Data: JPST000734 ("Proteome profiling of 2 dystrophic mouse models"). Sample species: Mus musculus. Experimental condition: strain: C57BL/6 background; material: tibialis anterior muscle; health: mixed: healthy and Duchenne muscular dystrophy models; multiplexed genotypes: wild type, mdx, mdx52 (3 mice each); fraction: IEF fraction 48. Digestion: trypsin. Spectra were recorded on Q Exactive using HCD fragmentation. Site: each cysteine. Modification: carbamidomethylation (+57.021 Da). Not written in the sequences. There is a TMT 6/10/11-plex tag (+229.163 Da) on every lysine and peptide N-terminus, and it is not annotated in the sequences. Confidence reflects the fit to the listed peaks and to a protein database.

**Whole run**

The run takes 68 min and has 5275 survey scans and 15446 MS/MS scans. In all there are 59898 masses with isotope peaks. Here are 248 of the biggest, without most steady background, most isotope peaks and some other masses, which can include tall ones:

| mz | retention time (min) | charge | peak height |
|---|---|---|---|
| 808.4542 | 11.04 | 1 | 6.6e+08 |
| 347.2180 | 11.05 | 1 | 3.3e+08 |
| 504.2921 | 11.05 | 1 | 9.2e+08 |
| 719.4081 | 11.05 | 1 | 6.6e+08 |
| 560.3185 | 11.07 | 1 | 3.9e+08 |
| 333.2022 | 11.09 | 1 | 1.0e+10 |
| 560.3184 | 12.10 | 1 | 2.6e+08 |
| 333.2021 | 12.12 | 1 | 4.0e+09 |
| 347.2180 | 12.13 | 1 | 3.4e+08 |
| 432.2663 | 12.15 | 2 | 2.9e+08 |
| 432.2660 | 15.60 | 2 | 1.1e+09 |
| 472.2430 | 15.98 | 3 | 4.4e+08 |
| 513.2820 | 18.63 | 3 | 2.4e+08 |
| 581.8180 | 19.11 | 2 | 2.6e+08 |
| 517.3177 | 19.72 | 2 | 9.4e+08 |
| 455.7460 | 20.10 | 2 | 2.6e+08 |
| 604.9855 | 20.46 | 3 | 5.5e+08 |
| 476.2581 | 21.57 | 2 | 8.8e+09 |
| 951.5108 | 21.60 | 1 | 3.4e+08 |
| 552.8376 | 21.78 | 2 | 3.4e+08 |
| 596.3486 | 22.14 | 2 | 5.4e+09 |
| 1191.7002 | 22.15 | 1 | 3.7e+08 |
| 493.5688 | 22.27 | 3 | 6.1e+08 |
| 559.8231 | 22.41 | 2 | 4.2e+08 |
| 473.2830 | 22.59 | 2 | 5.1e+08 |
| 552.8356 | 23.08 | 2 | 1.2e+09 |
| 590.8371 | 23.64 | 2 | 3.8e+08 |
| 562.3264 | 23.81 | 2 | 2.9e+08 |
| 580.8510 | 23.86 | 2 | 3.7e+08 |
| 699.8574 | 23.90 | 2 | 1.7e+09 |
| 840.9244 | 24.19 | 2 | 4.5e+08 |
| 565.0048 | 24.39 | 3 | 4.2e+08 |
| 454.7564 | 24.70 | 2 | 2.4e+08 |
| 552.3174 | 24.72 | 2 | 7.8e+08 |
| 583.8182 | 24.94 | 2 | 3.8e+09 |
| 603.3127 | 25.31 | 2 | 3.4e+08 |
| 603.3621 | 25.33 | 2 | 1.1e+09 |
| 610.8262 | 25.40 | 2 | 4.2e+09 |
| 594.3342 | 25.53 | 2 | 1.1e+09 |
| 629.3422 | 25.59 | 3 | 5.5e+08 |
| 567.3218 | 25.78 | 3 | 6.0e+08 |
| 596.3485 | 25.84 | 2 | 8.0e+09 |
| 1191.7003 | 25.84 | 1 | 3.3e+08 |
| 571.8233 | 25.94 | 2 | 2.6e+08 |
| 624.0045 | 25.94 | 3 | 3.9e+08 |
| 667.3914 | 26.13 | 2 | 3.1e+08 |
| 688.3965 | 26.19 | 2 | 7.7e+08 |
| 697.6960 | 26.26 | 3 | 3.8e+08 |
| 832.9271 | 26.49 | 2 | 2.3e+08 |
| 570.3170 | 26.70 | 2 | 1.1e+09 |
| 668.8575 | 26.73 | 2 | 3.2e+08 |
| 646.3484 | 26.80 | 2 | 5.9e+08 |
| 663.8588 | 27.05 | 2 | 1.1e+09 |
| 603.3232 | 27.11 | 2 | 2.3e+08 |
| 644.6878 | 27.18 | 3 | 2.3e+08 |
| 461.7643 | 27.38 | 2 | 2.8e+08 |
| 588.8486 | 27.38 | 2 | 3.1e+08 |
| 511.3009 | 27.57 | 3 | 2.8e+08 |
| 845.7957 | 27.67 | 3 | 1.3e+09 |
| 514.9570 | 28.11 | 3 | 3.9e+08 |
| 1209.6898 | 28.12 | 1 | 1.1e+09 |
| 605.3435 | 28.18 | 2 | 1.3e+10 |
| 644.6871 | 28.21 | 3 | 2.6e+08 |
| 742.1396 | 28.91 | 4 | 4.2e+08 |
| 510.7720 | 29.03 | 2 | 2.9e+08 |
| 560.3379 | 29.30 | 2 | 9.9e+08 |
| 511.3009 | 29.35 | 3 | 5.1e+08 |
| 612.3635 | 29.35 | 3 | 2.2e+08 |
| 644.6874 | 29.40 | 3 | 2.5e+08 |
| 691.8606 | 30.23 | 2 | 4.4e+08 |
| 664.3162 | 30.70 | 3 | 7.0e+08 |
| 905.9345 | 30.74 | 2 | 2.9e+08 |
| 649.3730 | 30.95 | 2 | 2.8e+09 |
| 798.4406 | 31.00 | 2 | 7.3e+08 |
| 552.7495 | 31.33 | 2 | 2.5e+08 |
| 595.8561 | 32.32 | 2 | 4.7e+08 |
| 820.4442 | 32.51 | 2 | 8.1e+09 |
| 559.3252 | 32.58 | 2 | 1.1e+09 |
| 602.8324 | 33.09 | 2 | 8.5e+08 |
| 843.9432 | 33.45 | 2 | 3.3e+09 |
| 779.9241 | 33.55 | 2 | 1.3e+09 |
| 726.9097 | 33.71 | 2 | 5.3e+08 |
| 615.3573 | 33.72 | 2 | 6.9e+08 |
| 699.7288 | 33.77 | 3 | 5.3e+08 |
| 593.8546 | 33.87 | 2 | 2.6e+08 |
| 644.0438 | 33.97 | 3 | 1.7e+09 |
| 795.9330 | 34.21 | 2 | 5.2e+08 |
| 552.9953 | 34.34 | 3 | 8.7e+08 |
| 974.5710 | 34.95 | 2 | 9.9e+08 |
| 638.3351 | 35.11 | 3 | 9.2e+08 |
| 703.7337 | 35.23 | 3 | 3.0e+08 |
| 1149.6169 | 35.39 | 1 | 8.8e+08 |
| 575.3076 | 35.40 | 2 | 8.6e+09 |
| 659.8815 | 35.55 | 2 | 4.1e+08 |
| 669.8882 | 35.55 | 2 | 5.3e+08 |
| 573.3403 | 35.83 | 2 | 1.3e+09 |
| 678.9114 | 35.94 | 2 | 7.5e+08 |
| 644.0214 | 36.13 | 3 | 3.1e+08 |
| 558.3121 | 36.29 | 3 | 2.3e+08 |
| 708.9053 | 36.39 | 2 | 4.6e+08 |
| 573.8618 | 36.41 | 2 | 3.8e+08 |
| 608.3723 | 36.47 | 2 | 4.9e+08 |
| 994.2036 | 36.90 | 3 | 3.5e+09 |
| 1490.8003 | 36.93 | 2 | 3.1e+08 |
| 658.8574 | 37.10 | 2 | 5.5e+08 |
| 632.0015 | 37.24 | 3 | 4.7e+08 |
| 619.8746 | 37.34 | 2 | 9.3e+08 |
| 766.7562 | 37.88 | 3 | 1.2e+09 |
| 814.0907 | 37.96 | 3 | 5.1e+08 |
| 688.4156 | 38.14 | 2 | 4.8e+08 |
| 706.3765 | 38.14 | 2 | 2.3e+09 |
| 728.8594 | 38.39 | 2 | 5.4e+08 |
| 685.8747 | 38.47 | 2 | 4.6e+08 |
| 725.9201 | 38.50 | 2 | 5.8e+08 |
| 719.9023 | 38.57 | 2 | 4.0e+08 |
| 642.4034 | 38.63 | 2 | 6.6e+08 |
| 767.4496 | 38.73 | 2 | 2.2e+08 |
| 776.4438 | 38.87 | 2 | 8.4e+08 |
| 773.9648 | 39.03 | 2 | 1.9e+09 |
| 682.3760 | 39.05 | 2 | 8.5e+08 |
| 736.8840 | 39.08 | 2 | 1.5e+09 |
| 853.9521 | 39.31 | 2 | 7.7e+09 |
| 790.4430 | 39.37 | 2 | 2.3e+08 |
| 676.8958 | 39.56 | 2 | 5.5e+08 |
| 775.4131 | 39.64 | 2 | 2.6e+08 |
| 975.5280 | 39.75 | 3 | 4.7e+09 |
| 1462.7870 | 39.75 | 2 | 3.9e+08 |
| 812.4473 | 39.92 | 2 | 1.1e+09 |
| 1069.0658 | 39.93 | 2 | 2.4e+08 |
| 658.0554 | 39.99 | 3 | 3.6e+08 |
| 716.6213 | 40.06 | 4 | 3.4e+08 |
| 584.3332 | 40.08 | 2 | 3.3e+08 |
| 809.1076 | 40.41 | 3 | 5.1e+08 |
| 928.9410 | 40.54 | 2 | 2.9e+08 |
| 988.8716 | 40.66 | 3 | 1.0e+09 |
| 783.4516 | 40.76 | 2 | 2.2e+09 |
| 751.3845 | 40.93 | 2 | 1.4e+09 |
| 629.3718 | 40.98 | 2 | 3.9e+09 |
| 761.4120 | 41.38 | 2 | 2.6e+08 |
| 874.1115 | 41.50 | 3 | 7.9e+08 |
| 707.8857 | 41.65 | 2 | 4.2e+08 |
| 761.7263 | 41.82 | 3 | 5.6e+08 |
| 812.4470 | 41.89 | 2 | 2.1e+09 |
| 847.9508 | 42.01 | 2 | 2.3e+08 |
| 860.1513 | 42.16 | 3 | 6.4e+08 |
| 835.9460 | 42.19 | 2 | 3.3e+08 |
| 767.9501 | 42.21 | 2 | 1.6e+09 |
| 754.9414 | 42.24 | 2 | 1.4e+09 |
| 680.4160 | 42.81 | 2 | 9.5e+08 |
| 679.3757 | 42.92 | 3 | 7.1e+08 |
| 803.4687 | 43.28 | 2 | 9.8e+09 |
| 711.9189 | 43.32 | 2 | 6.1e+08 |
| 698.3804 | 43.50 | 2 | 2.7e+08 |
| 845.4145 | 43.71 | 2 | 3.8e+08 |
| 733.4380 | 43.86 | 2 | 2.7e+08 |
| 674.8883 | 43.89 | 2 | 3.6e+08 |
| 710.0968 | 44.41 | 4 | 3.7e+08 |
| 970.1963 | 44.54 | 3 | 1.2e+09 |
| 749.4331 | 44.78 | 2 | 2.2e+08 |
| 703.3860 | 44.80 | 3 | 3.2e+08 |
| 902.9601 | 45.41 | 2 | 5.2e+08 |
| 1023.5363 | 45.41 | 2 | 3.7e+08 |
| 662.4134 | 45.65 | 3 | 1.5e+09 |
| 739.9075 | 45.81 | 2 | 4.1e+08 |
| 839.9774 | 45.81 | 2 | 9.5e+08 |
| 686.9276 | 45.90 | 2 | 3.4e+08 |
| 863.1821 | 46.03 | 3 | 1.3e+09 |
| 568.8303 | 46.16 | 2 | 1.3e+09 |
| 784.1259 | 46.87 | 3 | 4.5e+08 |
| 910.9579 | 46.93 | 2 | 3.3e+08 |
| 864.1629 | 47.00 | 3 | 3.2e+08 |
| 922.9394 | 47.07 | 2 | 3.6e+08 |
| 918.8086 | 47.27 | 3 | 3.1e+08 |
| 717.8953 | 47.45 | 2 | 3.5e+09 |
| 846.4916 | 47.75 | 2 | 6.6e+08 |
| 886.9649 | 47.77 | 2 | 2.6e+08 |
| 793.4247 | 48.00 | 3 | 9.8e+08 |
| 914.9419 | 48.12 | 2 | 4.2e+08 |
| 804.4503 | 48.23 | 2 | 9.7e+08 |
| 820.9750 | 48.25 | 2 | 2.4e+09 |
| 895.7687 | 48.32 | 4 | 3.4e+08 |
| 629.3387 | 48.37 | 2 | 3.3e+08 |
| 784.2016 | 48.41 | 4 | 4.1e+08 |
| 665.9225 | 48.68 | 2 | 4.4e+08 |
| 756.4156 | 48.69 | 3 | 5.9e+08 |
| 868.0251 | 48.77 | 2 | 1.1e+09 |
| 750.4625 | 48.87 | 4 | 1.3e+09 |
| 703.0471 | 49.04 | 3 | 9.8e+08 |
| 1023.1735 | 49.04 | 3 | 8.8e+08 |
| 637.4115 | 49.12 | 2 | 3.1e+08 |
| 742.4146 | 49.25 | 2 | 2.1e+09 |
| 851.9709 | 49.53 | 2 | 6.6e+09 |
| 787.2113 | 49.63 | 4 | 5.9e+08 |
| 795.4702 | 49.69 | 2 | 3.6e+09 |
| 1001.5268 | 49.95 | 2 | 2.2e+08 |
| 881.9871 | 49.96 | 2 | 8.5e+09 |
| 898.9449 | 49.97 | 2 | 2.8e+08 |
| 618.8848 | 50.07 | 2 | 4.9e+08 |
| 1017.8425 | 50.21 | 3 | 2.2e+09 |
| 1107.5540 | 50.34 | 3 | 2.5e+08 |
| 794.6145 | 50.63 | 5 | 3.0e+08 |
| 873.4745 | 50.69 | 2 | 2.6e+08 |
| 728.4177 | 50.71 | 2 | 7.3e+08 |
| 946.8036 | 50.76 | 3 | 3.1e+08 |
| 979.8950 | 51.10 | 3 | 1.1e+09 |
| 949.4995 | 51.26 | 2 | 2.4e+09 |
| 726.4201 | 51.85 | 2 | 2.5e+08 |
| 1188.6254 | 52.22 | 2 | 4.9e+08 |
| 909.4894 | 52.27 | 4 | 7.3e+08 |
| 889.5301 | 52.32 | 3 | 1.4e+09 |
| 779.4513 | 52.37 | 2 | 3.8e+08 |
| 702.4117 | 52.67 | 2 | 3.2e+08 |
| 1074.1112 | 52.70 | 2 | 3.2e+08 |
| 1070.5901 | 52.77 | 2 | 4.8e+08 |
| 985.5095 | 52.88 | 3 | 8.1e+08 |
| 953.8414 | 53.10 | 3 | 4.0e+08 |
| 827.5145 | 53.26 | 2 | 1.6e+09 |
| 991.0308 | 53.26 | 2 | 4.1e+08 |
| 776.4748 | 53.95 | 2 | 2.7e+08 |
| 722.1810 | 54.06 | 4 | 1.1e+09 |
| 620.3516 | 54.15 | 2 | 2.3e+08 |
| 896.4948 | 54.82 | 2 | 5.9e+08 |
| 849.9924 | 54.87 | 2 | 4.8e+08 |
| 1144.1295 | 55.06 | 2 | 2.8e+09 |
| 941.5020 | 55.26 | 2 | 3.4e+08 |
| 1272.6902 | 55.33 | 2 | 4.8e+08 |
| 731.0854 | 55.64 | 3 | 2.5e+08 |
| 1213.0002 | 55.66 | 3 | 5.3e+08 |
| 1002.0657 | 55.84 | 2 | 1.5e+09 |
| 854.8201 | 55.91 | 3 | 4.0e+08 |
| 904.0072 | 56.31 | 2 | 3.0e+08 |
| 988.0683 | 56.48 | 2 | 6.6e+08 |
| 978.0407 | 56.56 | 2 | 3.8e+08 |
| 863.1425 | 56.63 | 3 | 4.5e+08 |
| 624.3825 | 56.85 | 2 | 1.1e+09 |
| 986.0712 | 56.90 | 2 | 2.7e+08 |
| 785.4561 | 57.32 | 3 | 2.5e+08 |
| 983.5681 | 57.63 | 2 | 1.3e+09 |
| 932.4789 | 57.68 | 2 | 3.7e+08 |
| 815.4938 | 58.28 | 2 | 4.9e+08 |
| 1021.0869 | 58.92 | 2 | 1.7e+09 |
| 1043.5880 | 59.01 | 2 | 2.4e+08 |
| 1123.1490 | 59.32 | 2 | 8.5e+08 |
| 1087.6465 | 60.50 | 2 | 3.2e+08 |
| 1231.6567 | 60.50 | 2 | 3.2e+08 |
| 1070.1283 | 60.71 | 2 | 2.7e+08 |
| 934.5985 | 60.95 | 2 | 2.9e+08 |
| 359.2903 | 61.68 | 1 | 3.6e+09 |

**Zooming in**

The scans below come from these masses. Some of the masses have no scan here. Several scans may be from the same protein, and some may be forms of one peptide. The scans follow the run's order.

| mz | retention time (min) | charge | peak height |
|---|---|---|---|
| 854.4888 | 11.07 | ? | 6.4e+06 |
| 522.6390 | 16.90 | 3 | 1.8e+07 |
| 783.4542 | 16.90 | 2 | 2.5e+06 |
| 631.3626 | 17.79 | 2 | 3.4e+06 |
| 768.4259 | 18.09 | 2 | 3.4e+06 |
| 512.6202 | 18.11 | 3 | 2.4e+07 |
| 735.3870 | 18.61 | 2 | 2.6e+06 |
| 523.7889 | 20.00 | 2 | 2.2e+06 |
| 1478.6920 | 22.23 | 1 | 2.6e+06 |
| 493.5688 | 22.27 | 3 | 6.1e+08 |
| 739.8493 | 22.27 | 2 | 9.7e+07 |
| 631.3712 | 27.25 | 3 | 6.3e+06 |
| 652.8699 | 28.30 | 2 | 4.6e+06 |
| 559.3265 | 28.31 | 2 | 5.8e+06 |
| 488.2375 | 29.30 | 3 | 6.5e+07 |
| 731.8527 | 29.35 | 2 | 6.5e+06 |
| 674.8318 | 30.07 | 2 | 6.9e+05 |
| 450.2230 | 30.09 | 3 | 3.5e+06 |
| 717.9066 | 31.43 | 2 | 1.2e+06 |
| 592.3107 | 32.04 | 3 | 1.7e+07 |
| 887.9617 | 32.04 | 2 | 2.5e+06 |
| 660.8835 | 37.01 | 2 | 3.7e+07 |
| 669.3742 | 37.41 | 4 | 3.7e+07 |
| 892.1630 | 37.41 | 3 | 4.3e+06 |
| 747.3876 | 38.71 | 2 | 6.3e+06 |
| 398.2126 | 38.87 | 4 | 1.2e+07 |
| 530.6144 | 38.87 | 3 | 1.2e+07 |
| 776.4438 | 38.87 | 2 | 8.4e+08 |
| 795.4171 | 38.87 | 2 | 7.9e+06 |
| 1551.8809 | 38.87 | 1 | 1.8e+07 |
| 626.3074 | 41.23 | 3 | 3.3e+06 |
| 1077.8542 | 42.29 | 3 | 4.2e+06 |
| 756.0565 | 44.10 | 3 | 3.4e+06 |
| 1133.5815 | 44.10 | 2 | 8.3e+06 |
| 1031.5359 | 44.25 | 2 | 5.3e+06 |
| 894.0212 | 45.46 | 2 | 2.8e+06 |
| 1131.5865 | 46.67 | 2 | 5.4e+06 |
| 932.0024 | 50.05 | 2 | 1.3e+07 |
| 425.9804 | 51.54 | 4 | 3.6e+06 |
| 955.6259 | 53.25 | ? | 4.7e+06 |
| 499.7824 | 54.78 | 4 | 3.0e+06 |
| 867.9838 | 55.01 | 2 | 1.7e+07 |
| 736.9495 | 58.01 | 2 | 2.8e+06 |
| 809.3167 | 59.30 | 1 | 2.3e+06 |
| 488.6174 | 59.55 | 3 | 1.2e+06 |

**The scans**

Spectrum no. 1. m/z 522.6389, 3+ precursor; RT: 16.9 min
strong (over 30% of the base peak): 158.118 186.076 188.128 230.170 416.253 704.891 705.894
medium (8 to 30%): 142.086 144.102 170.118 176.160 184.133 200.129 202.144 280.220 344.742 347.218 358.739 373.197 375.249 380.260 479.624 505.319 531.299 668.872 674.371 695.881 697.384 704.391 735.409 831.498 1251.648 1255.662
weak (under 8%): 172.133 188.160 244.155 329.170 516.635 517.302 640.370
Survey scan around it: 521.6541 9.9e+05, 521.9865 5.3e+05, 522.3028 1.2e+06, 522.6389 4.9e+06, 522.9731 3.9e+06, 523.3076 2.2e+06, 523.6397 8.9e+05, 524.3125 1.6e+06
Assignments:
416.253 → b3 2+
230.170 → cleaved tag
735.409 → y4
505.319 → y2
358.739 → b2 2+
531.299 → b5 2+
831.498 → b3
244.155 → y2-H2O 2+
516.635 → p-H2O 3+
Sequence: KEDETEK
Assignment confidence: 70%
Other possibilities: other (30%)

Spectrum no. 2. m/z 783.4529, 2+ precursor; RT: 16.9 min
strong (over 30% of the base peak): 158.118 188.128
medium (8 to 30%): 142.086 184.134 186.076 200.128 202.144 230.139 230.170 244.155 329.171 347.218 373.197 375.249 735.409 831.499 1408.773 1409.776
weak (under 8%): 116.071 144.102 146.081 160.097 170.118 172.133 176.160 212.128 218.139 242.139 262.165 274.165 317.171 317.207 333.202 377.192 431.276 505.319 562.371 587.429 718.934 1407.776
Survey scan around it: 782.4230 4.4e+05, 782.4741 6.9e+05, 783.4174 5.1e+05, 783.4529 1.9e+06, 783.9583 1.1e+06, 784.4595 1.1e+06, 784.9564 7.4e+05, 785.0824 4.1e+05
Assignments:
230.170 → cleaved tag
831.499 → b3
735.409 → y4
505.319 → y2
587.429 → b1
Sequence: KEDETEK
Assignment confidence: 90%

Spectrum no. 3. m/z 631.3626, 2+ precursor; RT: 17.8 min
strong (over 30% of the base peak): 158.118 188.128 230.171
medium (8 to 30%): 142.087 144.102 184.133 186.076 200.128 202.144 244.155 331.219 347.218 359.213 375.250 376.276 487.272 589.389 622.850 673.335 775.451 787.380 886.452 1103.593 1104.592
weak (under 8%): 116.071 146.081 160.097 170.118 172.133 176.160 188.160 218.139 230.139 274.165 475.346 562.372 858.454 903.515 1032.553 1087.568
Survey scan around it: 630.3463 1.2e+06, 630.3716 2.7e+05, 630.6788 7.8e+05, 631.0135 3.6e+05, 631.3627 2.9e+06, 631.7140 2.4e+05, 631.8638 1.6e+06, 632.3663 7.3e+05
Assignments:
230.171 → cleaved tag
376.276 → y1
359.213 → b1
787.380 → b5
331.219 → a1
487.272 → b2
589.389 → y3
775.451 → y5
673.335 → b4
622.850 → p-NH3 2+
886.452 → b6
475.346 → y2
858.454 → a6
903.515 → y6
Sequence: EQGENVK
Assignment confidence: 98%

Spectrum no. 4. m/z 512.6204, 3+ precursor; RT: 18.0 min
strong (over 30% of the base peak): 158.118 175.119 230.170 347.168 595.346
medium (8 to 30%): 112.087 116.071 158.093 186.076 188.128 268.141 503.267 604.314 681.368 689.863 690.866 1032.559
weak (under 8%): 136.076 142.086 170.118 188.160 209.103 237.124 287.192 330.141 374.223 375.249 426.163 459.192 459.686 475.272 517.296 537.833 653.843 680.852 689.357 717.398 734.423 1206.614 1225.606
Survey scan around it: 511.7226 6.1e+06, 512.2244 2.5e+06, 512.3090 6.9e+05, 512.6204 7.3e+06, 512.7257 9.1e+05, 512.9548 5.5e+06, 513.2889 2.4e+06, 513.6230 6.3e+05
Assignments:
175.119 → y1
347.168 → y3
230.170 → cleaved tag
595.346 → b7 2+
503.267 → b3
681.368 → b9 2+
158.093 → y1-NH3
604.314 → b4
112.087 → Imm-R-NH3
374.223 → b2
537.833 → b6 2+
287.192 → b1
717.398 → b5
475.272 → a3
517.296 → y7 2+
330.141 → y3-NH3
Sequence: GSETLKDGDR
Assignment confidence: 99%

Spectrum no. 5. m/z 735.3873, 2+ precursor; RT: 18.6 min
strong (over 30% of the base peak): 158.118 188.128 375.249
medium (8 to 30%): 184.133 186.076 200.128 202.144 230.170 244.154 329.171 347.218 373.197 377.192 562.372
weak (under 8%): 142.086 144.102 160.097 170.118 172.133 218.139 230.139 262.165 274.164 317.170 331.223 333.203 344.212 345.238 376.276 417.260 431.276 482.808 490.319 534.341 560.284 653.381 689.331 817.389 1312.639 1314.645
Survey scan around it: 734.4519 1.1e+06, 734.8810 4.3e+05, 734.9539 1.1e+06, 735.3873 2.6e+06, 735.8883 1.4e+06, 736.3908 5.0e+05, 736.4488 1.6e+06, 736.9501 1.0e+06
Assignments:
230.170 → cleaved tag
376.276 → y1
344.212 → b1
817.389 → b5
490.319 → y2
560.284 → b3
653.381 → y3
689.331 → b4
Sequence: NSEEQYNK
Assignment confidence: 90%

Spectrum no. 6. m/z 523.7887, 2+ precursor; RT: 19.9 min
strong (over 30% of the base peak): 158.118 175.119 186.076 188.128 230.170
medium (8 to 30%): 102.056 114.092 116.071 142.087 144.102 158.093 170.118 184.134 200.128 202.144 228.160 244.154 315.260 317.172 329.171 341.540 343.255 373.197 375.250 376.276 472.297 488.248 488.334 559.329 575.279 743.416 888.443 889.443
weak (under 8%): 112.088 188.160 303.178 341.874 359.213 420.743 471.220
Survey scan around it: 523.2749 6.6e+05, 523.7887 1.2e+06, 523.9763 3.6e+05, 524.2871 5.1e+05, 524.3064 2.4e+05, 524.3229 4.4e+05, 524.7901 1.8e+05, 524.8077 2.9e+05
Assignments:
230.170 → cleaved tag
175.119 → y1
472.297 → b2
559.329 → b3
575.279 → y5
343.255 → b1
102.056 → Imm-E
158.093 → y1-NH3
743.416 → b5
315.260 → a1
488.248 → y4
471.220 → y4-NH3
112.088 → Imm-R-NH3
Sequence: LESPSER
Assignment confidence: 95%

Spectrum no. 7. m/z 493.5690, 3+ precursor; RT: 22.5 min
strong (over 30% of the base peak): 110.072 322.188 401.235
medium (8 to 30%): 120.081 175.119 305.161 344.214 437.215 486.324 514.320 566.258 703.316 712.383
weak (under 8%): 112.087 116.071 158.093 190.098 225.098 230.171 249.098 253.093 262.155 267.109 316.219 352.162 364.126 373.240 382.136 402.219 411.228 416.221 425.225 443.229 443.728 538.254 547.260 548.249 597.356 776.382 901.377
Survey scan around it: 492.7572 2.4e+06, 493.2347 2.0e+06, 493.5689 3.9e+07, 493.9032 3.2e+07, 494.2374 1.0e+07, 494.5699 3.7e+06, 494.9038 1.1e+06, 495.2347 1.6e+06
Assignments:
322.188 → y2
110.072 → Imm-H
401.235 → b2
712.383 → b5-CH4SO
514.320 → b3
175.119 → y1
486.324 → a3
344.214 → b1
120.081 → Imm-F
305.161 → y2-NH3
566.258 → y4
437.215 → y3
703.316 → y5
230.171 → cleaved tag
158.093 → y1-NH3
316.219 → a1
597.356 → b4-CH4SO
382.136 → int DHE
364.126 → int DHE-H2O
253.093 → int DH
225.098 → int DH-CO
352.162 → y5 2+
373.240 → a2
267.109 → int HE
112.087 → Imm-R-NH3
776.382 → b5
901.377 → y7-CH4SO
548.249 → y4-H2O
249.098 → int HE-H2O
Sequence: NGLM[Oxidation]DHEDFR
Assignment confidence: 99%

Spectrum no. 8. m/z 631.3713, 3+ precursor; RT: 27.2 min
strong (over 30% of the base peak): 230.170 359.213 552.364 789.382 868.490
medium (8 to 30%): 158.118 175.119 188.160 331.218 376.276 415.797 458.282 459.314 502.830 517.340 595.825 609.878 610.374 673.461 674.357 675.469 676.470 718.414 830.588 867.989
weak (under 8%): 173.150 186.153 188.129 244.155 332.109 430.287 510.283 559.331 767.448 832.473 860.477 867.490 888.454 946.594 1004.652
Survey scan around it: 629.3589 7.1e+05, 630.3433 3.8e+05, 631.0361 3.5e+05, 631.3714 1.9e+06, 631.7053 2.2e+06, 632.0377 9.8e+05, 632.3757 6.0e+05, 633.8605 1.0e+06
Assignments:
230.170 → cleaved tag
359.213 → b1
789.382 → b5
552.364 → y6 2+
376.276 → y1
674.357 → b4
415.797 → y3 2+
331.218 → a1
610.374 → y7 2+ M+1
458.282 → b2
459.314 → y4 2+
609.878 → y7 2+
830.588 → y3
502.830 → y5 2+
888.454 → b6
1004.652 → y5
430.287 → a2
332.109 → int TDD
559.331 → b3
767.448 → y10 2+
Sequence: EVTDDVSSPKK
Assignment confidence: 99%

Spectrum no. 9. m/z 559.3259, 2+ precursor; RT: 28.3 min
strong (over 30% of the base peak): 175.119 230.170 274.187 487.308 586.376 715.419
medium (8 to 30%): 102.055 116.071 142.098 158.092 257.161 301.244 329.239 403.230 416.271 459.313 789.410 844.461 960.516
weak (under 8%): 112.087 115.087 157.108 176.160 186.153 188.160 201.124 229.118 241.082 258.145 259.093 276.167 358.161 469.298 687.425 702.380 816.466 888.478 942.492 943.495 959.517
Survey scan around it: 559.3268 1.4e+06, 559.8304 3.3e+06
Assignments:
274.187 → y2
230.170 → cleaved tag
175.119 → y1
487.308 → b3
715.419 → b5
586.376 → b4
844.461 → b6
329.239 → b1
158.092 → y1-NH3
301.244 → a1
416.271 → b2
789.410 → y7
257.161 → y2-NH3
403.230 → y3
102.055 → Imm-E
459.313 → a3
112.087 → Imm-R-NH3
816.466 → a6
687.425 → a5
259.093 → int EE
229.118 → int VE
469.298 → b3-H2O
358.161 → int VEE
241.082 → int EE-H2O
157.108 → y1-H2O
201.124 → int VE-CO
702.380 → y6
258.145 → int SAV
Sequence: VSAVEEVR
Assignment confidence: 99%

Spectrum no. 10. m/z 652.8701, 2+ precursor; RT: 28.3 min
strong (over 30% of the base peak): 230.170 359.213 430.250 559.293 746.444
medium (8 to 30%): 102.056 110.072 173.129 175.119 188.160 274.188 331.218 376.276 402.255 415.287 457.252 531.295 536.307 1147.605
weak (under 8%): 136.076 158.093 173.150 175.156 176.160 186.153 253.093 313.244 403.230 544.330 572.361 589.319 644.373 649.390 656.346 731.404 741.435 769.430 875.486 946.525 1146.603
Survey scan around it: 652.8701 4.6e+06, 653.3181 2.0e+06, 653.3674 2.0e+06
Assignments:
230.170 → cleaved tag
746.444 → y4
559.293 → b3
359.213 → b1
430.250 → b2
531.295 → a3
331.218 → a1
536.307 → y2
376.276 → y1
402.255 → a2
102.056 → Imm-E
946.525 → y6
656.346 → b4
769.430 → b5
649.390 → y3
741.435 → a5
875.486 → y5
Sequence: EAEPLCK
Assignment confidence: 99%

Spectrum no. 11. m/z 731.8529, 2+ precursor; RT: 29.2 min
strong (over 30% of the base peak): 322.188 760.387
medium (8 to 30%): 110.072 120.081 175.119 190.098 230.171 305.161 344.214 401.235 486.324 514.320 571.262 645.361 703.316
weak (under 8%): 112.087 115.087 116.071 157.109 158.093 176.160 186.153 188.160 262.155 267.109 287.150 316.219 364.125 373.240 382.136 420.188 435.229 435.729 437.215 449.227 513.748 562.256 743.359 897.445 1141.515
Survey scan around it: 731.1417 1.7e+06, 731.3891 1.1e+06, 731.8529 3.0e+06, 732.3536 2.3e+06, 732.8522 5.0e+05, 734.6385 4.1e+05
Against scan 7, the neutral mass is about 15.99 Da lighter. Recurring here: scan 7's b1, b2, b3, y1, y2, y3 and y5. Shifted by that mass: that scan's b5 to 760.387.
Assignments:
322.188 → y2
760.387 → b5
175.119 → y1
703.316 → y5
230.171 → cleaved tag
110.072 → Imm-H
514.320 → b3
401.235 → b2
305.161 → y2-NH3
344.214 → b1
120.081 → Imm-F
486.324 → a3
645.361 → b4
571.262 → b8 2+
158.093 → y1-NH3
449.227 → b6 2+
437.215 → y3
382.136 → int DHE
316.219 → a1
364.125 → int DHE-H2O
1141.515 → b8
513.748 → b7 2+
267.109 → int HE
743.359 → b5-NH3
112.087 → Imm-R-NH3
897.445 → b6
562.256 → b8-H2O 2+
157.109 → y1-H2O
373.240 → a2
420.188 → y3-NH3
Sequence: NGLMDHEDFR
Assignment confidence: 99%

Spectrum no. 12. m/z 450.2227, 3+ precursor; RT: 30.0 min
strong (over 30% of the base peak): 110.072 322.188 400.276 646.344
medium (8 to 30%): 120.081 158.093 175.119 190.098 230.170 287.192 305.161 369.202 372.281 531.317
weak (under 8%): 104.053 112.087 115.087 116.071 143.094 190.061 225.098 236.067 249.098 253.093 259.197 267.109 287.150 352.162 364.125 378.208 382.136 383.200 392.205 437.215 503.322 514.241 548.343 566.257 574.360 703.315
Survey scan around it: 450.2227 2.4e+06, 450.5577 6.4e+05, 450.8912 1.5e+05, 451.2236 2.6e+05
Against scan 11, the neutral mass is about 114.04 Da lighter. Shared peaks include scan 11's y1, y2, y3 and y5. Shifted by that mass, divided by the ion's charge: scan 11's b2 to 287.192 (b1 here), b3 to 400.276 (b2 here), b4 to 531.317 (b3 here), b5 to 646.344 (b4 here), b6 2+ to 392.205 (b5 2+ here).
Assignments:
322.188 → y2
110.072 → Imm-H
646.344 → b4
400.276 → b2
175.119 → y1
287.192 → b1
372.281 → a2
120.081 → Imm-F
531.317 → b3
305.161 → y2-NH3
230.170 → cleaved tag
158.093 → y1-NH3
566.257 → y4
104.053 → Imm-M
392.205 → b5 2+
437.215 → y3
364.125 → int DHE-H2O
383.200 → b5-H2O 2+
112.087 → Imm-R-NH3
253.093 → int DH
225.098 → int DH-CO
503.322 → a3
352.162 → y5 2+
259.197 → a1
703.315 → y5
382.136 → int DHE
267.109 → int HE
249.098 → int HE-H2O
514.241 → b7 2+
Sequence: GLMDHEDFR
Assignment confidence: 99%

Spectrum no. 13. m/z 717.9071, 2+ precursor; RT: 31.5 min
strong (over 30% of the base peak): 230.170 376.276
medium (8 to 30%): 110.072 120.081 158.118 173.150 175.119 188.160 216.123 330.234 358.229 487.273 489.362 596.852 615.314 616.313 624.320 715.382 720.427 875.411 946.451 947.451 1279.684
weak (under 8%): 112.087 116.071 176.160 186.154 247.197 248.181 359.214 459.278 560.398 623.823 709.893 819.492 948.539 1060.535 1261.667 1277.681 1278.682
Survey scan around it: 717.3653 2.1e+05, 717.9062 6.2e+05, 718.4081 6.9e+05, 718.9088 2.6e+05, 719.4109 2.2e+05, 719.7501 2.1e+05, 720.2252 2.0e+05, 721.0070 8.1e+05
Assignments:
230.170 → cleaved tag
376.276 → y1
616.313 → b3
487.273 → b2
720.427 → y4
489.362 → y2
358.229 → b1
330.234 → a1
875.411 → b5
715.382 → b4
946.451 → b6
560.398 → y3
459.278 → a2
819.492 → y5
948.539 → y6
Sequence: QEEVCAIK
Assignment confidence: 99%

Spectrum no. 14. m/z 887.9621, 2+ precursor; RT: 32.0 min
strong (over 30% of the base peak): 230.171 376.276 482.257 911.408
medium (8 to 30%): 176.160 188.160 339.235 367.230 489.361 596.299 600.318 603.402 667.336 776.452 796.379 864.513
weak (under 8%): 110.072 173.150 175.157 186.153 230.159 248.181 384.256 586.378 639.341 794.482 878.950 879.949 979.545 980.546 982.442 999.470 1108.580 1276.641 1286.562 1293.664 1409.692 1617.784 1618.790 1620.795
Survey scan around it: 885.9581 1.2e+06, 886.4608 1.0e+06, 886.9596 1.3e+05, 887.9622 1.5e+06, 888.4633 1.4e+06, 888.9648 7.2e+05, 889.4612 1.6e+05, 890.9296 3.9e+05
Assignments:
230.171 → cleaved tag
482.257 → b2
376.276 → y1
911.408 → b6
367.230 → b1
864.513 → y5
489.361 → y2
596.299 → b3
339.235 → a1
603.402 → y3
667.336 → b4
776.452 → y4-NH3
796.379 → b5
982.442 → b7
639.341 → a4
110.072 → Imm-H
1293.664 → y9
979.545 → y6
1286.562 → b9
878.950 → p-H2O 2+
1276.641 → y9-NH3
1108.580 → y7
586.378 → y3-NH3
Sequence: HDNAEDAW[Trp->Kynurenin]NLK
Assignment confidence: 90%

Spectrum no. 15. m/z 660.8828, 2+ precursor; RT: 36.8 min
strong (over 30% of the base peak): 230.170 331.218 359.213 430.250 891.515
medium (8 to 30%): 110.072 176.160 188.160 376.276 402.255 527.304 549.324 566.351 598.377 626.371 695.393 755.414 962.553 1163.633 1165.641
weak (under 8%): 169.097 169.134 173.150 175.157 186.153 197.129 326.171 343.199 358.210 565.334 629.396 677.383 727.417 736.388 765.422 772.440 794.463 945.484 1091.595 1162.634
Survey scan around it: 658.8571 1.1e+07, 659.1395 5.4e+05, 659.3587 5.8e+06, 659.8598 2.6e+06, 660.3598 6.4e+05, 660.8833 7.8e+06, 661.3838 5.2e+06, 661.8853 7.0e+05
Assignments:
230.170 → cleaved tag
359.213 → b1
430.250 → b2
331.218 → a1
891.515 → y5
376.276 → y1
566.351 → y2
402.255 → a2
695.393 → y3
962.553 → y6
549.324 → y2-NH3
626.371 → b4
755.414 → b5
598.377 → a4
527.304 → b3
169.134 → int PV-CO
197.129 → int PV
794.463 → y4
945.484 → b6
326.171 → int PVE
677.383 → y3-H2O
727.417 → a5
169.097 → int AP
Sequence: EAPVEW[Trp->Kynurenin]K
Assignment confidence: 90%

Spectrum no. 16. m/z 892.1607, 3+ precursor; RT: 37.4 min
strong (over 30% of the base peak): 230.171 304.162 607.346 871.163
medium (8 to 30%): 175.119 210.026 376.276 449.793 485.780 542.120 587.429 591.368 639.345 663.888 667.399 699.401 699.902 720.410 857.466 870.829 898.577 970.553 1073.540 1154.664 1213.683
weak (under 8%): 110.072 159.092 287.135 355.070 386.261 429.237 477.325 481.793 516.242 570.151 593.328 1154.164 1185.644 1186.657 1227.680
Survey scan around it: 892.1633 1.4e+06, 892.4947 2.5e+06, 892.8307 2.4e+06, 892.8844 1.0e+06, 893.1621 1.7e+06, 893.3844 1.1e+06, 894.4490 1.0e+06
Assignments:
304.162 → y2
230.171 → cleaved tag
871.163 → p-CH4SO 3+ M+1
175.119 → y1
898.577 → b4-CH4SO
639.345 → b7 2+
870.829 → p-CH4SO 3+
970.553 → y6
667.399 → int PKPD
699.902 → y10 2+ M+1
587.429 → b1
1213.683 → b7-CH4SO
699.401 → y10 2+
485.780 → y6 2+
1186.657 → y8 M+1
516.242 → y4
1185.644 → y8
481.793 → b4 2+
593.328 → y8 2+
287.135 → y2-NH3
Sequence: KM[Oxidation]LDAEDIVNTPKPDER
Assignment confidence: 99%

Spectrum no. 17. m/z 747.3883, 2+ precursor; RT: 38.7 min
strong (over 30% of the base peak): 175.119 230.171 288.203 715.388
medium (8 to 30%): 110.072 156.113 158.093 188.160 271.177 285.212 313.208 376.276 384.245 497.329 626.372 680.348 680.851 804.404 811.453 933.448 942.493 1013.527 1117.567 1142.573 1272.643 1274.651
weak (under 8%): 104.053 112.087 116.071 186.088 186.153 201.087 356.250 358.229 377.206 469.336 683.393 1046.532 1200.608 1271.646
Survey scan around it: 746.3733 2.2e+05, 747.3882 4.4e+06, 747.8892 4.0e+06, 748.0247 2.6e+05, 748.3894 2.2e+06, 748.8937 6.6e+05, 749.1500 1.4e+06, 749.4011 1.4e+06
Assignments:
715.388 → p-CH4SO 2+
230.171 → cleaved tag
288.203 → y2
175.119 → y1
811.453 → b6-CH4SO
384.245 → b2-CH4SO
804.404 → y7
626.372 → b4-CH4SO
497.329 → b3-CH4SO
158.093 → y1-NH3
1117.567 → y10
271.177 → y2-NH3
942.493 → b7-CH4SO
1013.527 → b8-CH4SO
1142.573 → b9-CH4SO
933.448 → y8
1046.532 → y9
104.053 → Imm-M
683.393 → b5-CH4SO
377.206 → b1
112.087 → Imm-R-NH3
Sequence: M[Oxidation]ALEGQMAELR
Assignment confidence: 99%

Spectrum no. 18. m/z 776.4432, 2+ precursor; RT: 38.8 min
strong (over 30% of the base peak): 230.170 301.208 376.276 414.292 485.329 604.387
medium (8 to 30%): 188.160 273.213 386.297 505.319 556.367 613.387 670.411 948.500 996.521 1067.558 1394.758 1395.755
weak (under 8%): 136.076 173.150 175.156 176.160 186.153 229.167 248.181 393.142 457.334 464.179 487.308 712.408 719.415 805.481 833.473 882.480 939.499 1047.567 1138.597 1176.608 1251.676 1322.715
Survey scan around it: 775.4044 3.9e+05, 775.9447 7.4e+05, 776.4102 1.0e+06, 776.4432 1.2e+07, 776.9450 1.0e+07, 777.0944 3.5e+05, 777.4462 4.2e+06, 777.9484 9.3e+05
Assignments:
230.170 → cleaved tag
301.208 → b1
414.292 → b2
485.329 → b3
376.276 → y1
604.387 → y3
273.213 → a1
948.500 → b8
556.367 → b4
505.319 → y2
386.297 → a2
996.521 → y7
1067.558 → y8
613.387 → b5
670.411 → b6
719.415 → y4
1138.597 → y9
457.334 → a3
1047.567 → b9
1176.608 → b10
1251.676 → y10
939.499 → y6
882.480 → y5
833.473 → b7
805.481 → a7
393.142 → int GGYD
136.076 → Imm-Y
487.308 → y2-H2O
Sequence: ALAAGGYDVEK
Assignment confidence: 99%

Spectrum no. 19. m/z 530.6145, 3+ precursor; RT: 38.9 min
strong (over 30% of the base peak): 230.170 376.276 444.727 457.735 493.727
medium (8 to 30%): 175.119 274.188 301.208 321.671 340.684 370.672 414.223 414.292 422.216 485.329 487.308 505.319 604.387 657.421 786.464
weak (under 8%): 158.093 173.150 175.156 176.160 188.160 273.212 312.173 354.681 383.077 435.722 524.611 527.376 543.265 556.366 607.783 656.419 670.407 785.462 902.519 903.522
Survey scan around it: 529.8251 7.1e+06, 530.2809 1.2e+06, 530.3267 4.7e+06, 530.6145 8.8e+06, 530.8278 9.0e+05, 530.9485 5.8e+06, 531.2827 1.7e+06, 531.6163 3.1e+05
Relative to scan 18, the neutral mass is about 37.95 Da heavier. Recurring here: scan 18's b1, b2, b3, b4, b6, y1, y2 and y3.
Assignments:
230.170 → cleaved tag
376.276 → y1
301.208 → b1
487.308 → y2-H2O
414.292 → b2
505.319 → y2
485.329 → b3
604.387 → y3
370.672 → y4-NH3 2+
273.212 → a1
524.611 → p-H2O 3+
556.366 → b4
670.407 → b6
Sequence: ALAAGGYDVEK with a calcium ion in place of two protons (+37.947 Da); the site is not settled
Assignment confidence: 90%

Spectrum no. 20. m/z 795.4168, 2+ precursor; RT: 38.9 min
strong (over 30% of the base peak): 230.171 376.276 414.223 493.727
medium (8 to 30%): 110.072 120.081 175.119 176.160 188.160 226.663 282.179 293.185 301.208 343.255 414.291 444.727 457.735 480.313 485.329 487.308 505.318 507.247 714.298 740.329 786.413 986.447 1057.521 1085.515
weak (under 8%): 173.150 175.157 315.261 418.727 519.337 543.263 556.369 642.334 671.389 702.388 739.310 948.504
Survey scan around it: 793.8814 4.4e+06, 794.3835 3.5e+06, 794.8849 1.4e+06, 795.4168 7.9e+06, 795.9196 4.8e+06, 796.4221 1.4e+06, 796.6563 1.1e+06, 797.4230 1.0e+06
The same neutral mass as scan 19, in a different charge state and at about the same time. Recurring here: that scan's b1, b2, b3, b4, y1 and y2.
Assignments:
230.171 → cleaved tag
376.276 → y1
1057.521 → a9
414.291 → b2
487.308 → y2-H2O
301.208 → b1
1085.515 → b9
485.329 → b3
786.413 → p-H2O 2+
986.447 → b8
505.318 → y2
740.329 → y4-NH3
556.369 → b4
Sequence: ALAAGGYDVEK with a calcium ion in place of two protons (+37.947 Da); the site is not settled
Assignment confidence: 90%

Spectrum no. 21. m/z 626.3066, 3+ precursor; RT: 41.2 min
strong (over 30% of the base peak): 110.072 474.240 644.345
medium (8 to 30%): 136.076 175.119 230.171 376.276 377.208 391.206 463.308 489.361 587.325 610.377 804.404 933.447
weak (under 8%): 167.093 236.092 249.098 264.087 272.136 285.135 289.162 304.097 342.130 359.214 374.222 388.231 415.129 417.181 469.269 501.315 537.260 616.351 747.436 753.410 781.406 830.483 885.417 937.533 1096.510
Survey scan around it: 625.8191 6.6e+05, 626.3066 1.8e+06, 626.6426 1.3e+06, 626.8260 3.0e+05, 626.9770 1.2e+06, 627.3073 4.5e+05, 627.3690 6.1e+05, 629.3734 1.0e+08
Assignments:
110.072 → Imm-H
644.345 → b4
474.240 → b2
136.076 → Imm-Y
230.171 → cleaved tag
391.206 → b5 2+
175.119 → y1
587.325 → b3
933.447 → y7
804.404 → y6
359.214 → b1
1096.510 → y8
781.406 → b5
753.410 → a5
272.136 → y2-NH3
616.351 → a4
501.315 → y4
417.181 → int CE[Methyl]L
388.231 → y3
304.097 → int CE[Methyl]
289.162 → y2
537.260 → b7 2+
Sequence: EDLGHYECE[Methyl]LVNR
Assignment confidence: 90%

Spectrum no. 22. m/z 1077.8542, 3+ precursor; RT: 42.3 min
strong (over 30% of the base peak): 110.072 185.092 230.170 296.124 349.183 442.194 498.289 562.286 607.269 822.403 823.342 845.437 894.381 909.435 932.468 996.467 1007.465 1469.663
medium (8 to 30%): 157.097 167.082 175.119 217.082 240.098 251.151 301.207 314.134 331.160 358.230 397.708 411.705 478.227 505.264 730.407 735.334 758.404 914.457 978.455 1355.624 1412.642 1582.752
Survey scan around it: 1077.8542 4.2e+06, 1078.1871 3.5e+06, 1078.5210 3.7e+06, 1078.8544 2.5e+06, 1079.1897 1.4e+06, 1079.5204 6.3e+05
Assignments:
894.381 → y8
996.467 → b8
442.194 → int PSEQ
932.468 → b8-CH4SO
1007.465 → y9
822.403 → b6
1469.663 → y14
823.342 → y7
562.286 → b4
607.269 → y5
909.435 → b7
296.124 → int PSE-H2O
349.183 → y3
110.072 → Imm-H
230.170 → cleaved tag
185.092 → int SP
498.289 → b4-CH4SO
845.437 → b7-CH4SO
978.455 → b8-H2O
478.227 → y4
758.404 → b6-CH4SO
314.134 → int PSE
167.082 → int SP-H2O
1582.752 → y15
358.230 → b2
175.119 → y1
505.264 → b3
301.207 → b1
735.334 → y14 2+
1355.624 → y12
251.151 → int HL
217.082 → int SE
1412.642 → y13
157.097 → int SP-CO
Sequence: AGM[Oxidation]GPYSSPSEQVLLGGPNHLASEEESSR
Assignment confidence: 99%

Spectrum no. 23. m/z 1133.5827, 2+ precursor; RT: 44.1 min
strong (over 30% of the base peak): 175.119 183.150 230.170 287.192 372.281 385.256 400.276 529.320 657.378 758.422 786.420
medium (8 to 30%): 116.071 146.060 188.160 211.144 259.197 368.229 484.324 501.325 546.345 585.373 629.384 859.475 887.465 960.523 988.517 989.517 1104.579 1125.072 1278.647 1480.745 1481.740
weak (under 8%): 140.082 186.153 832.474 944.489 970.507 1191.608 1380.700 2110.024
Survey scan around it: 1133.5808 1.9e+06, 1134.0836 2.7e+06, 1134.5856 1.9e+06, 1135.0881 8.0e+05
Assignments:
230.170 → cleaved tag
287.192 → b1
529.320 → b3
758.422 → y6-NH3
385.256 → y3
372.281 → a2
400.276 → b2
175.119 → y1
657.378 → b4
786.420 → b5
183.150 → int PI-CO
368.229 → y3-NH3
501.325 → a3
887.465 → b6
259.197 → a1
1278.647 → y12
484.324 → y4
1125.072 → p-NH3 2+
1481.740 → y14 M+1
211.144 → int PI
1104.579 → y10
1480.745 → y14
629.384 → a4
859.475 → a6
989.517 → b7 M+1
988.517 → b7
960.523 → y8
585.373 → y5
1191.608 → y11
832.474 → y7
970.507 → b7-H2O
Sequence: GLEQETTSSGSQGW[Trp->Kynurenin]TVPIR
Assignment confidence: 90%

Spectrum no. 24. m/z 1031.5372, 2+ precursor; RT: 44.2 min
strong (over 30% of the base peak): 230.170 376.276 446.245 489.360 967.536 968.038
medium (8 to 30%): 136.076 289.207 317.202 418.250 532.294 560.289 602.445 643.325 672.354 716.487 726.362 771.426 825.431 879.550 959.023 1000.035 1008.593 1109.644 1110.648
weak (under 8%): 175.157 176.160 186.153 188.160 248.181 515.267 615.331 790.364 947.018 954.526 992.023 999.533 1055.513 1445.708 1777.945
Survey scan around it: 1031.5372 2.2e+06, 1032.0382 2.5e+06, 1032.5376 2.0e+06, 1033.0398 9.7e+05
Assignments:
230.170 → cleaved tag
376.276 → y1
446.245 → b2
489.360 → y2
560.289 → b3
317.202 → b1
532.294 → a3
418.250 → a2
602.445 → y3
879.550 → y5
643.325 → b4-CH4SO
716.487 → y4
1008.593 → y6
1110.648 → y7 M+1
1109.644 → y7
136.076 → Imm-Y
289.207 → a1
999.533 → p-CH4SO 2+
790.364 → b5-CH4SO
Sequence: SENM[Oxidation]M[Oxidation]VTEYNLLK
Assignment confidence: 99%

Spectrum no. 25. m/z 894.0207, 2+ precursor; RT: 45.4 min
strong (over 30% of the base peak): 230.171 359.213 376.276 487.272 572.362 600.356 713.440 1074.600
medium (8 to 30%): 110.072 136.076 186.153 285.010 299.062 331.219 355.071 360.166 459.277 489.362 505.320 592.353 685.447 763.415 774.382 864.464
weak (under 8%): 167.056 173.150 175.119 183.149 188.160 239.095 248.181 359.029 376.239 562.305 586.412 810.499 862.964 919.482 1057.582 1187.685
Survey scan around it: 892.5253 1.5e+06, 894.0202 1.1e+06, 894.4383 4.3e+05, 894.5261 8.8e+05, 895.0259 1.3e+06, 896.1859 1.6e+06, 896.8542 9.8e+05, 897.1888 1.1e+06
Assignments:
487.272 → b2
600.356 → b3
230.171 → cleaved tag
1074.600 → y8
713.440 → b4
376.276 → y1
572.362 → a3
359.213 → b1
864.464 → y6
331.219 → a1
685.447 → a4
459.277 → a2
592.353 → y3
763.415 → y5
505.320 → y2
1187.685 → y9
1057.582 → y8-NH3
810.499 → b5
Sequence: EQLLPITGNSEK
Assignment confidence: 99%

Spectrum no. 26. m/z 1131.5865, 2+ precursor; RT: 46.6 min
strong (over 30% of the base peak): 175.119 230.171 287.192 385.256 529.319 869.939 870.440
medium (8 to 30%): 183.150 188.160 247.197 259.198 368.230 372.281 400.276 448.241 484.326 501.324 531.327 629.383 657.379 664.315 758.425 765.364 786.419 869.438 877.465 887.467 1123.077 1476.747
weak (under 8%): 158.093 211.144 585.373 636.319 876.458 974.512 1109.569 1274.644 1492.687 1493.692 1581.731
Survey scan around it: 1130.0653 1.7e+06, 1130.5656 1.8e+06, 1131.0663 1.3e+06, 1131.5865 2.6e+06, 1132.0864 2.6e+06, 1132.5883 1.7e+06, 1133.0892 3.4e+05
Against scan 23, this peptide measures about 3.99 Da lighter. The peaks in common include that scan's b3, b4, b5, b6, y1, y3, y4 and y5. Shifted by that mass: that scan's y12 to 1274.644, y14 to 1476.747.
Assignments:
870.440 → b6-NH3
230.171 → cleaved tag
287.192 → b1
529.319 → b3
175.119 → y1
385.256 → y3
400.276 → b2
372.281 → a2
368.230 → y3-NH3
657.379 → b4
786.419 → b5
183.150 → int PI-CO
501.324 → a3
758.425 → a5
1123.077 → p-NH3 2+
259.198 → a1
1476.747 → y14
484.326 → y4
887.467 → b6
629.383 → a4
211.144 → int PI
1274.644 → y12
158.093 → y1-NH3
585.373 → y5
Sequence: GLEQETTSSGSQGWTVPIR
Assignment confidence: 99%

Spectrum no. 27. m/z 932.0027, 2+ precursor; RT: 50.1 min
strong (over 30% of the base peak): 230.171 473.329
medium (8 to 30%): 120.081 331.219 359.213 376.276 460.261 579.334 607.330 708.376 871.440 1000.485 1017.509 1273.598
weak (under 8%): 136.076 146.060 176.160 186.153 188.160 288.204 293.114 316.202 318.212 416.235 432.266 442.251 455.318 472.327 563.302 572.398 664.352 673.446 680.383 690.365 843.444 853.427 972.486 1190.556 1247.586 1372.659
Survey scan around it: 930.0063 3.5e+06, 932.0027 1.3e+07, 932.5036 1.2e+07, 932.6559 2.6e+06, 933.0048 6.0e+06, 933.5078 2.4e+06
Assignments:
473.329 → y2
230.171 → cleaved tag
376.276 → y1
359.213 → b1
708.376 → b4
460.261 → b2
120.081 → Imm-F
607.330 → b3
1000.485 → b6
331.219 → a1
871.440 → b5
579.334 → a3
1273.598 → b8-H2O
853.427 → b5-H2O
136.076 → Imm-Y
572.398 → y3
690.365 → b4-H2O
432.266 → y5 2+
1190.556 → b7
843.444 → a5
293.114 → int YE
442.251 → b2-H2O
680.383 → a4
1372.659 → b9-H2O
673.446 → y4
972.486 → a6
455.318 → y2-H2O
Sequence: ETFTYEW[Trp->Kynurenin]TVPK
Assignment confidence: 90%

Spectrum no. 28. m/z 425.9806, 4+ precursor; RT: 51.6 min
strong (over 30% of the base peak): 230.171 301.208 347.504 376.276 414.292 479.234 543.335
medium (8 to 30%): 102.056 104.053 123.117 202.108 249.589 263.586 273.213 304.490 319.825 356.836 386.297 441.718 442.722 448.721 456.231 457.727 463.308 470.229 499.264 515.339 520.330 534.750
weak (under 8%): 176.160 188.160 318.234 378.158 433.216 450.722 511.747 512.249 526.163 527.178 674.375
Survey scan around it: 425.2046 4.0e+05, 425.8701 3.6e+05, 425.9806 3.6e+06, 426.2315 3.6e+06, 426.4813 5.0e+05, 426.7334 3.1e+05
Assignments:
230.171 → cleaved tag
301.208 → b1
376.276 → y1
543.335 → b3
414.292 → b2
520.330 → y3
104.053 → Imm-M
273.213 → a1
463.308 → y2
102.056 → Imm-E
386.297 → a2
515.339 → a3
457.727 → y7 2+
448.721 → y7-H2O 2+
674.375 → b4
Sequence: AIEMLGGELGSK plus a calcium ion in place of two protons (+37.947 Da), site not determined
Assignment confidence: 90%

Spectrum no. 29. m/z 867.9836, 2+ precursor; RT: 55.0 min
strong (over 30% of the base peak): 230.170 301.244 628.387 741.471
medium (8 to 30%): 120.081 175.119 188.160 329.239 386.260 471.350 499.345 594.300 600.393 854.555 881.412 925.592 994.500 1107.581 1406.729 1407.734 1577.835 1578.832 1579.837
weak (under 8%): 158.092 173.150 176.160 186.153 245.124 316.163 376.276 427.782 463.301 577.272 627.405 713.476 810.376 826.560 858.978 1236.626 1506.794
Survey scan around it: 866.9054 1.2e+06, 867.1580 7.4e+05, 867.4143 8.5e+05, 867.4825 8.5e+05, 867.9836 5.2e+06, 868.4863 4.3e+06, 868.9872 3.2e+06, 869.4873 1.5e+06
Assignments:
230.170 → cleaved tag
628.387 → b4
301.244 → a1
741.471 → b5
386.260 → b2
329.239 → b1
175.119 → y1
594.300 → y5
854.555 → b6
499.345 → b3
1407.734 → y13 M+1
1406.729 → y13
881.412 → y8
471.350 → a3
600.393 → a4
925.592 → b7
120.081 → Imm-F
1107.581 → y10
994.500 → y9
158.092 → y1-NH3
1236.626 → y11
810.376 → y7
858.978 → p-H2O 2+
245.124 → y2-NH3
577.272 → y5-NH3
713.476 → a5
826.560 → a6
316.163 → y3-NH3
Sequence: VGLELIASENFASR
Assignment confidence: 99%

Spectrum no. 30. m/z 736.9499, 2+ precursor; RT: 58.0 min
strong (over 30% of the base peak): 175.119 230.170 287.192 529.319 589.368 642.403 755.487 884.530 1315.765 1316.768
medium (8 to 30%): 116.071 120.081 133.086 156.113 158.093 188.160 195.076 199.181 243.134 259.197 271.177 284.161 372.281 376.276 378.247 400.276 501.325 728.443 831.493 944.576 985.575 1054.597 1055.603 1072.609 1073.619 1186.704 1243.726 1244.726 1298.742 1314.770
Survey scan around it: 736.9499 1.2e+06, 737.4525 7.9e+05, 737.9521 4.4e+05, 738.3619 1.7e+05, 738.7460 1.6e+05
Assignments:
175.119 → y1
642.403 → b4
230.170 → cleaved tag
529.319 → b3
755.487 → b5
884.530 → b6
287.192 → b1
589.368 → y5
400.276 → b2
271.177 → y2-NH3
372.281 → a2
944.576 → y8
158.093 → y1-NH3
1055.603 → y9-H2O
501.325 → a3
1054.597 → b8-H2O
1073.619 → y9
1072.609 → b8
831.493 → y7
243.134 → int LE
985.575 → b7
259.197 → a1
1186.704 → y10
Sequence: GLELLETSLLR
Assignment confidence: 99%

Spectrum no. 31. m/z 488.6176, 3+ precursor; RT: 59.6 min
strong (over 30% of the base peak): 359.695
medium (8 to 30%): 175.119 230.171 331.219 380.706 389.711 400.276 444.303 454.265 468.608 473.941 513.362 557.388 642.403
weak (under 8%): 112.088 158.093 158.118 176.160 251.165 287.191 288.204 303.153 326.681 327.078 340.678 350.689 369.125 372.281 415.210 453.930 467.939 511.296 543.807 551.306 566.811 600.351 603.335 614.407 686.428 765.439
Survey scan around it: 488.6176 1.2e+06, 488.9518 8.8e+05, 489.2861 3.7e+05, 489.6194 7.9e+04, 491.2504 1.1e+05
Assignments:
175.119 → y1
389.711 → y6 2+
444.303 → b2
557.388 → b3
380.706 → y6-H2O 2+
331.219 → b1
230.171 → cleaved tag
686.428 → b4
288.204 → y2
112.088 → Imm-R-NH3
158.093 → y1-NH3
Sequence: TLLELIPELR + a calcium ion in place of two protons (+37.947 Da) (site open)
Assignment confidence: 90%

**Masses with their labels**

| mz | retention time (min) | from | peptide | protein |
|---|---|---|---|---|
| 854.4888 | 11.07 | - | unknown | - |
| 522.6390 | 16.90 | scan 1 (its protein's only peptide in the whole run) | KEDETEK (uncertain) | Kcnk10, if the peptide is right (rests on one peptide) |
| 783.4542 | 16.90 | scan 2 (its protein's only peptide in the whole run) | KEDETEK | Kcnk10 (rests on one peptide) |
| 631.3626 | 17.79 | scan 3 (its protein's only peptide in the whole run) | EQGENVK | Nrap (rests on one peptide) |
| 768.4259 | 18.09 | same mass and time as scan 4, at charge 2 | GSETLKDGDR | Obscn |
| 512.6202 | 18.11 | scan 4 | GSETLKDGDR | Obscn |
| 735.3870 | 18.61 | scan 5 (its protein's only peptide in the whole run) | NSEEQYNK | Mtrex (rests on one peptide) |
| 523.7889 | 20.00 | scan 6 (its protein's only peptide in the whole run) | LESPSER | Cybc1 (rests on one peptide) |
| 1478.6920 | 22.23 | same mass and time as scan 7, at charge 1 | NGLM[Oxidation]DHEDFR | Actn2 |
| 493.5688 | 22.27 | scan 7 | NGLM[Oxidation]DHEDFR | Actn2 |
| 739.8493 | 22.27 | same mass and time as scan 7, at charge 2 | NGLM[Oxidation]DHEDFR | Actn2 |
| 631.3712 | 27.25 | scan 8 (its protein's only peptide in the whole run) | EVTDDVSSPKK | Trdn (rests on one peptide) |
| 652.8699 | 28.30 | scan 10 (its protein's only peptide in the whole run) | EAEPLCK | Klc1 (or a close relative) (rests on one peptide) |
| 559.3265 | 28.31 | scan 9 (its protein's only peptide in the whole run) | VSAVEEVR | Gga2 (rests on one peptide) |
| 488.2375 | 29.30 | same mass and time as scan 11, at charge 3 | NGLMDHEDFR | Actn2 |
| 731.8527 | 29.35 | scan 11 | NGLMDHEDFR | Actn2 |
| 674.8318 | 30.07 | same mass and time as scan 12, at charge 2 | GLMDHEDFR | Actn2 |
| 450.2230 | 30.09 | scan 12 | GLMDHEDFR | Actn2 |
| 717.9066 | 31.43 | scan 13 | QEEVCAIK | Scn4a |
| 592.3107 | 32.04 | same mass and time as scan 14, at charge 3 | HDNAEDAW[Trp->Kynurenin]NLK | Lrpprc |
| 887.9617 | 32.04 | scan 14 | HDNAEDAW[Trp->Kynurenin]NLK | Lrpprc |
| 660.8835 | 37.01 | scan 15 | EAPVEW[Trp->Kynurenin]K | Obscn |
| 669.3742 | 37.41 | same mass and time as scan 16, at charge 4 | KM[Oxidation]LDAEDIVNTPKPDER | Actn2 |
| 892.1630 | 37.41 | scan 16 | KM[Oxidation]LDAEDIVNTPKPDER | Actn2 |
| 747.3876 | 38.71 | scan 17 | M[Oxidation]ALEGQMAELR | Obscn |
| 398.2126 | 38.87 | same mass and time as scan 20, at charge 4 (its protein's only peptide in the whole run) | ALAAGGYDVEK with a calcium ion in place of two protons (+37.947 Da); the site is not settled | H1-5 (rests on one peptide) |
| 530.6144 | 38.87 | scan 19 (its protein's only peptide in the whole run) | ALAAGGYDVEK, carrying a calcium ion in place of two protons (+37.947 Da) at an undetermined site | H1-5 (rests on one peptide) |
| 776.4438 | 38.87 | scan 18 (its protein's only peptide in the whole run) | ALAAGGYDVEK | H1-5 (rests on one peptide) |
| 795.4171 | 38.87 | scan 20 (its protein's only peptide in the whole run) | ALAAGGYDVEK with a calcium ion in place of two protons (+37.947 Da) (unlocalised) | H1-5 (rests on one peptide) |
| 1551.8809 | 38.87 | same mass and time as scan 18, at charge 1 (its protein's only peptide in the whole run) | ALAAGGYDVEK | H1-5 (rests on one peptide) |
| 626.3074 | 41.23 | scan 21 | EDLGHYECE[Methyl]LVNR | Obscn |
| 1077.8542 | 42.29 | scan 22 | AGM[Oxidation]GPYSSPSEQVLLGGPNHLASEEESSR | Obscn |
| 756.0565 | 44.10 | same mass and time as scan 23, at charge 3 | GLEQETTSSGSQGW[Trp->Kynurenin]TVPIR | Obscn |
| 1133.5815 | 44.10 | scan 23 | GLEQETTSSGSQGW[Trp->Kynurenin]TVPIR | Obscn |
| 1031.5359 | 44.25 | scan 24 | SENM[Oxidation]M[Oxidation]VTEYNLLK | Obscn |
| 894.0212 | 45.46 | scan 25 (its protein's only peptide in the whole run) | EQLLPITGNSEK | Col6a5 (rests on one peptide) |
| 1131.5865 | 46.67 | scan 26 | GLEQETTSSGSQGWTVPIR | Obscn |
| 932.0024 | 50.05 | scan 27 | ETFTYEW[Trp->Kynurenin]TVPK | Cp |
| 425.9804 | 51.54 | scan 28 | AIEMLGGELGSK with a calcium ion in place of two protons (+37.947 Da); the site is not settled | Fh |
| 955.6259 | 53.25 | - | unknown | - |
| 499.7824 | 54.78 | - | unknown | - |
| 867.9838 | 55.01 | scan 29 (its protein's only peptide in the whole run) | VGLELIASENFASR | Shmt1 (rests on one peptide) |
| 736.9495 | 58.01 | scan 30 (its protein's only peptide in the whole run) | GLELLETSLLR | Glmn (rests on one peptide) |
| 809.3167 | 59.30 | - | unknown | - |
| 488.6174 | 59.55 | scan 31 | TLLELIPELR with a calcium ion in place of two protons (+37.947 Da); the site is not settled | Lrpprc |

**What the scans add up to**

- Scans 4, 15, 17, 21, 22, 23, 24 and 26: 7 peptides of Obscurin (Obscn, A2AAJ9). These scans cover residues 2948-2958, 3732-3738, 4004-4013, 7124-7136, 7244-7262, 8549-8577 and 8712-8724 of its 8886 residues.
- Scans 7, 11, 12 and 16: 3 peptides of Alpha-actinin-2 (Actn2, Q9JI91). These scans cover residues 227-243 and 770-779 of its 894 residues.
- Scans 14 and 31: 2 peptides of Leucine-rich PPR motif-containing protein, mitochondrial (Lrpprc, Q6PB66). These scans cover residues 723-733 and 1304-1313 of its 1392 residues.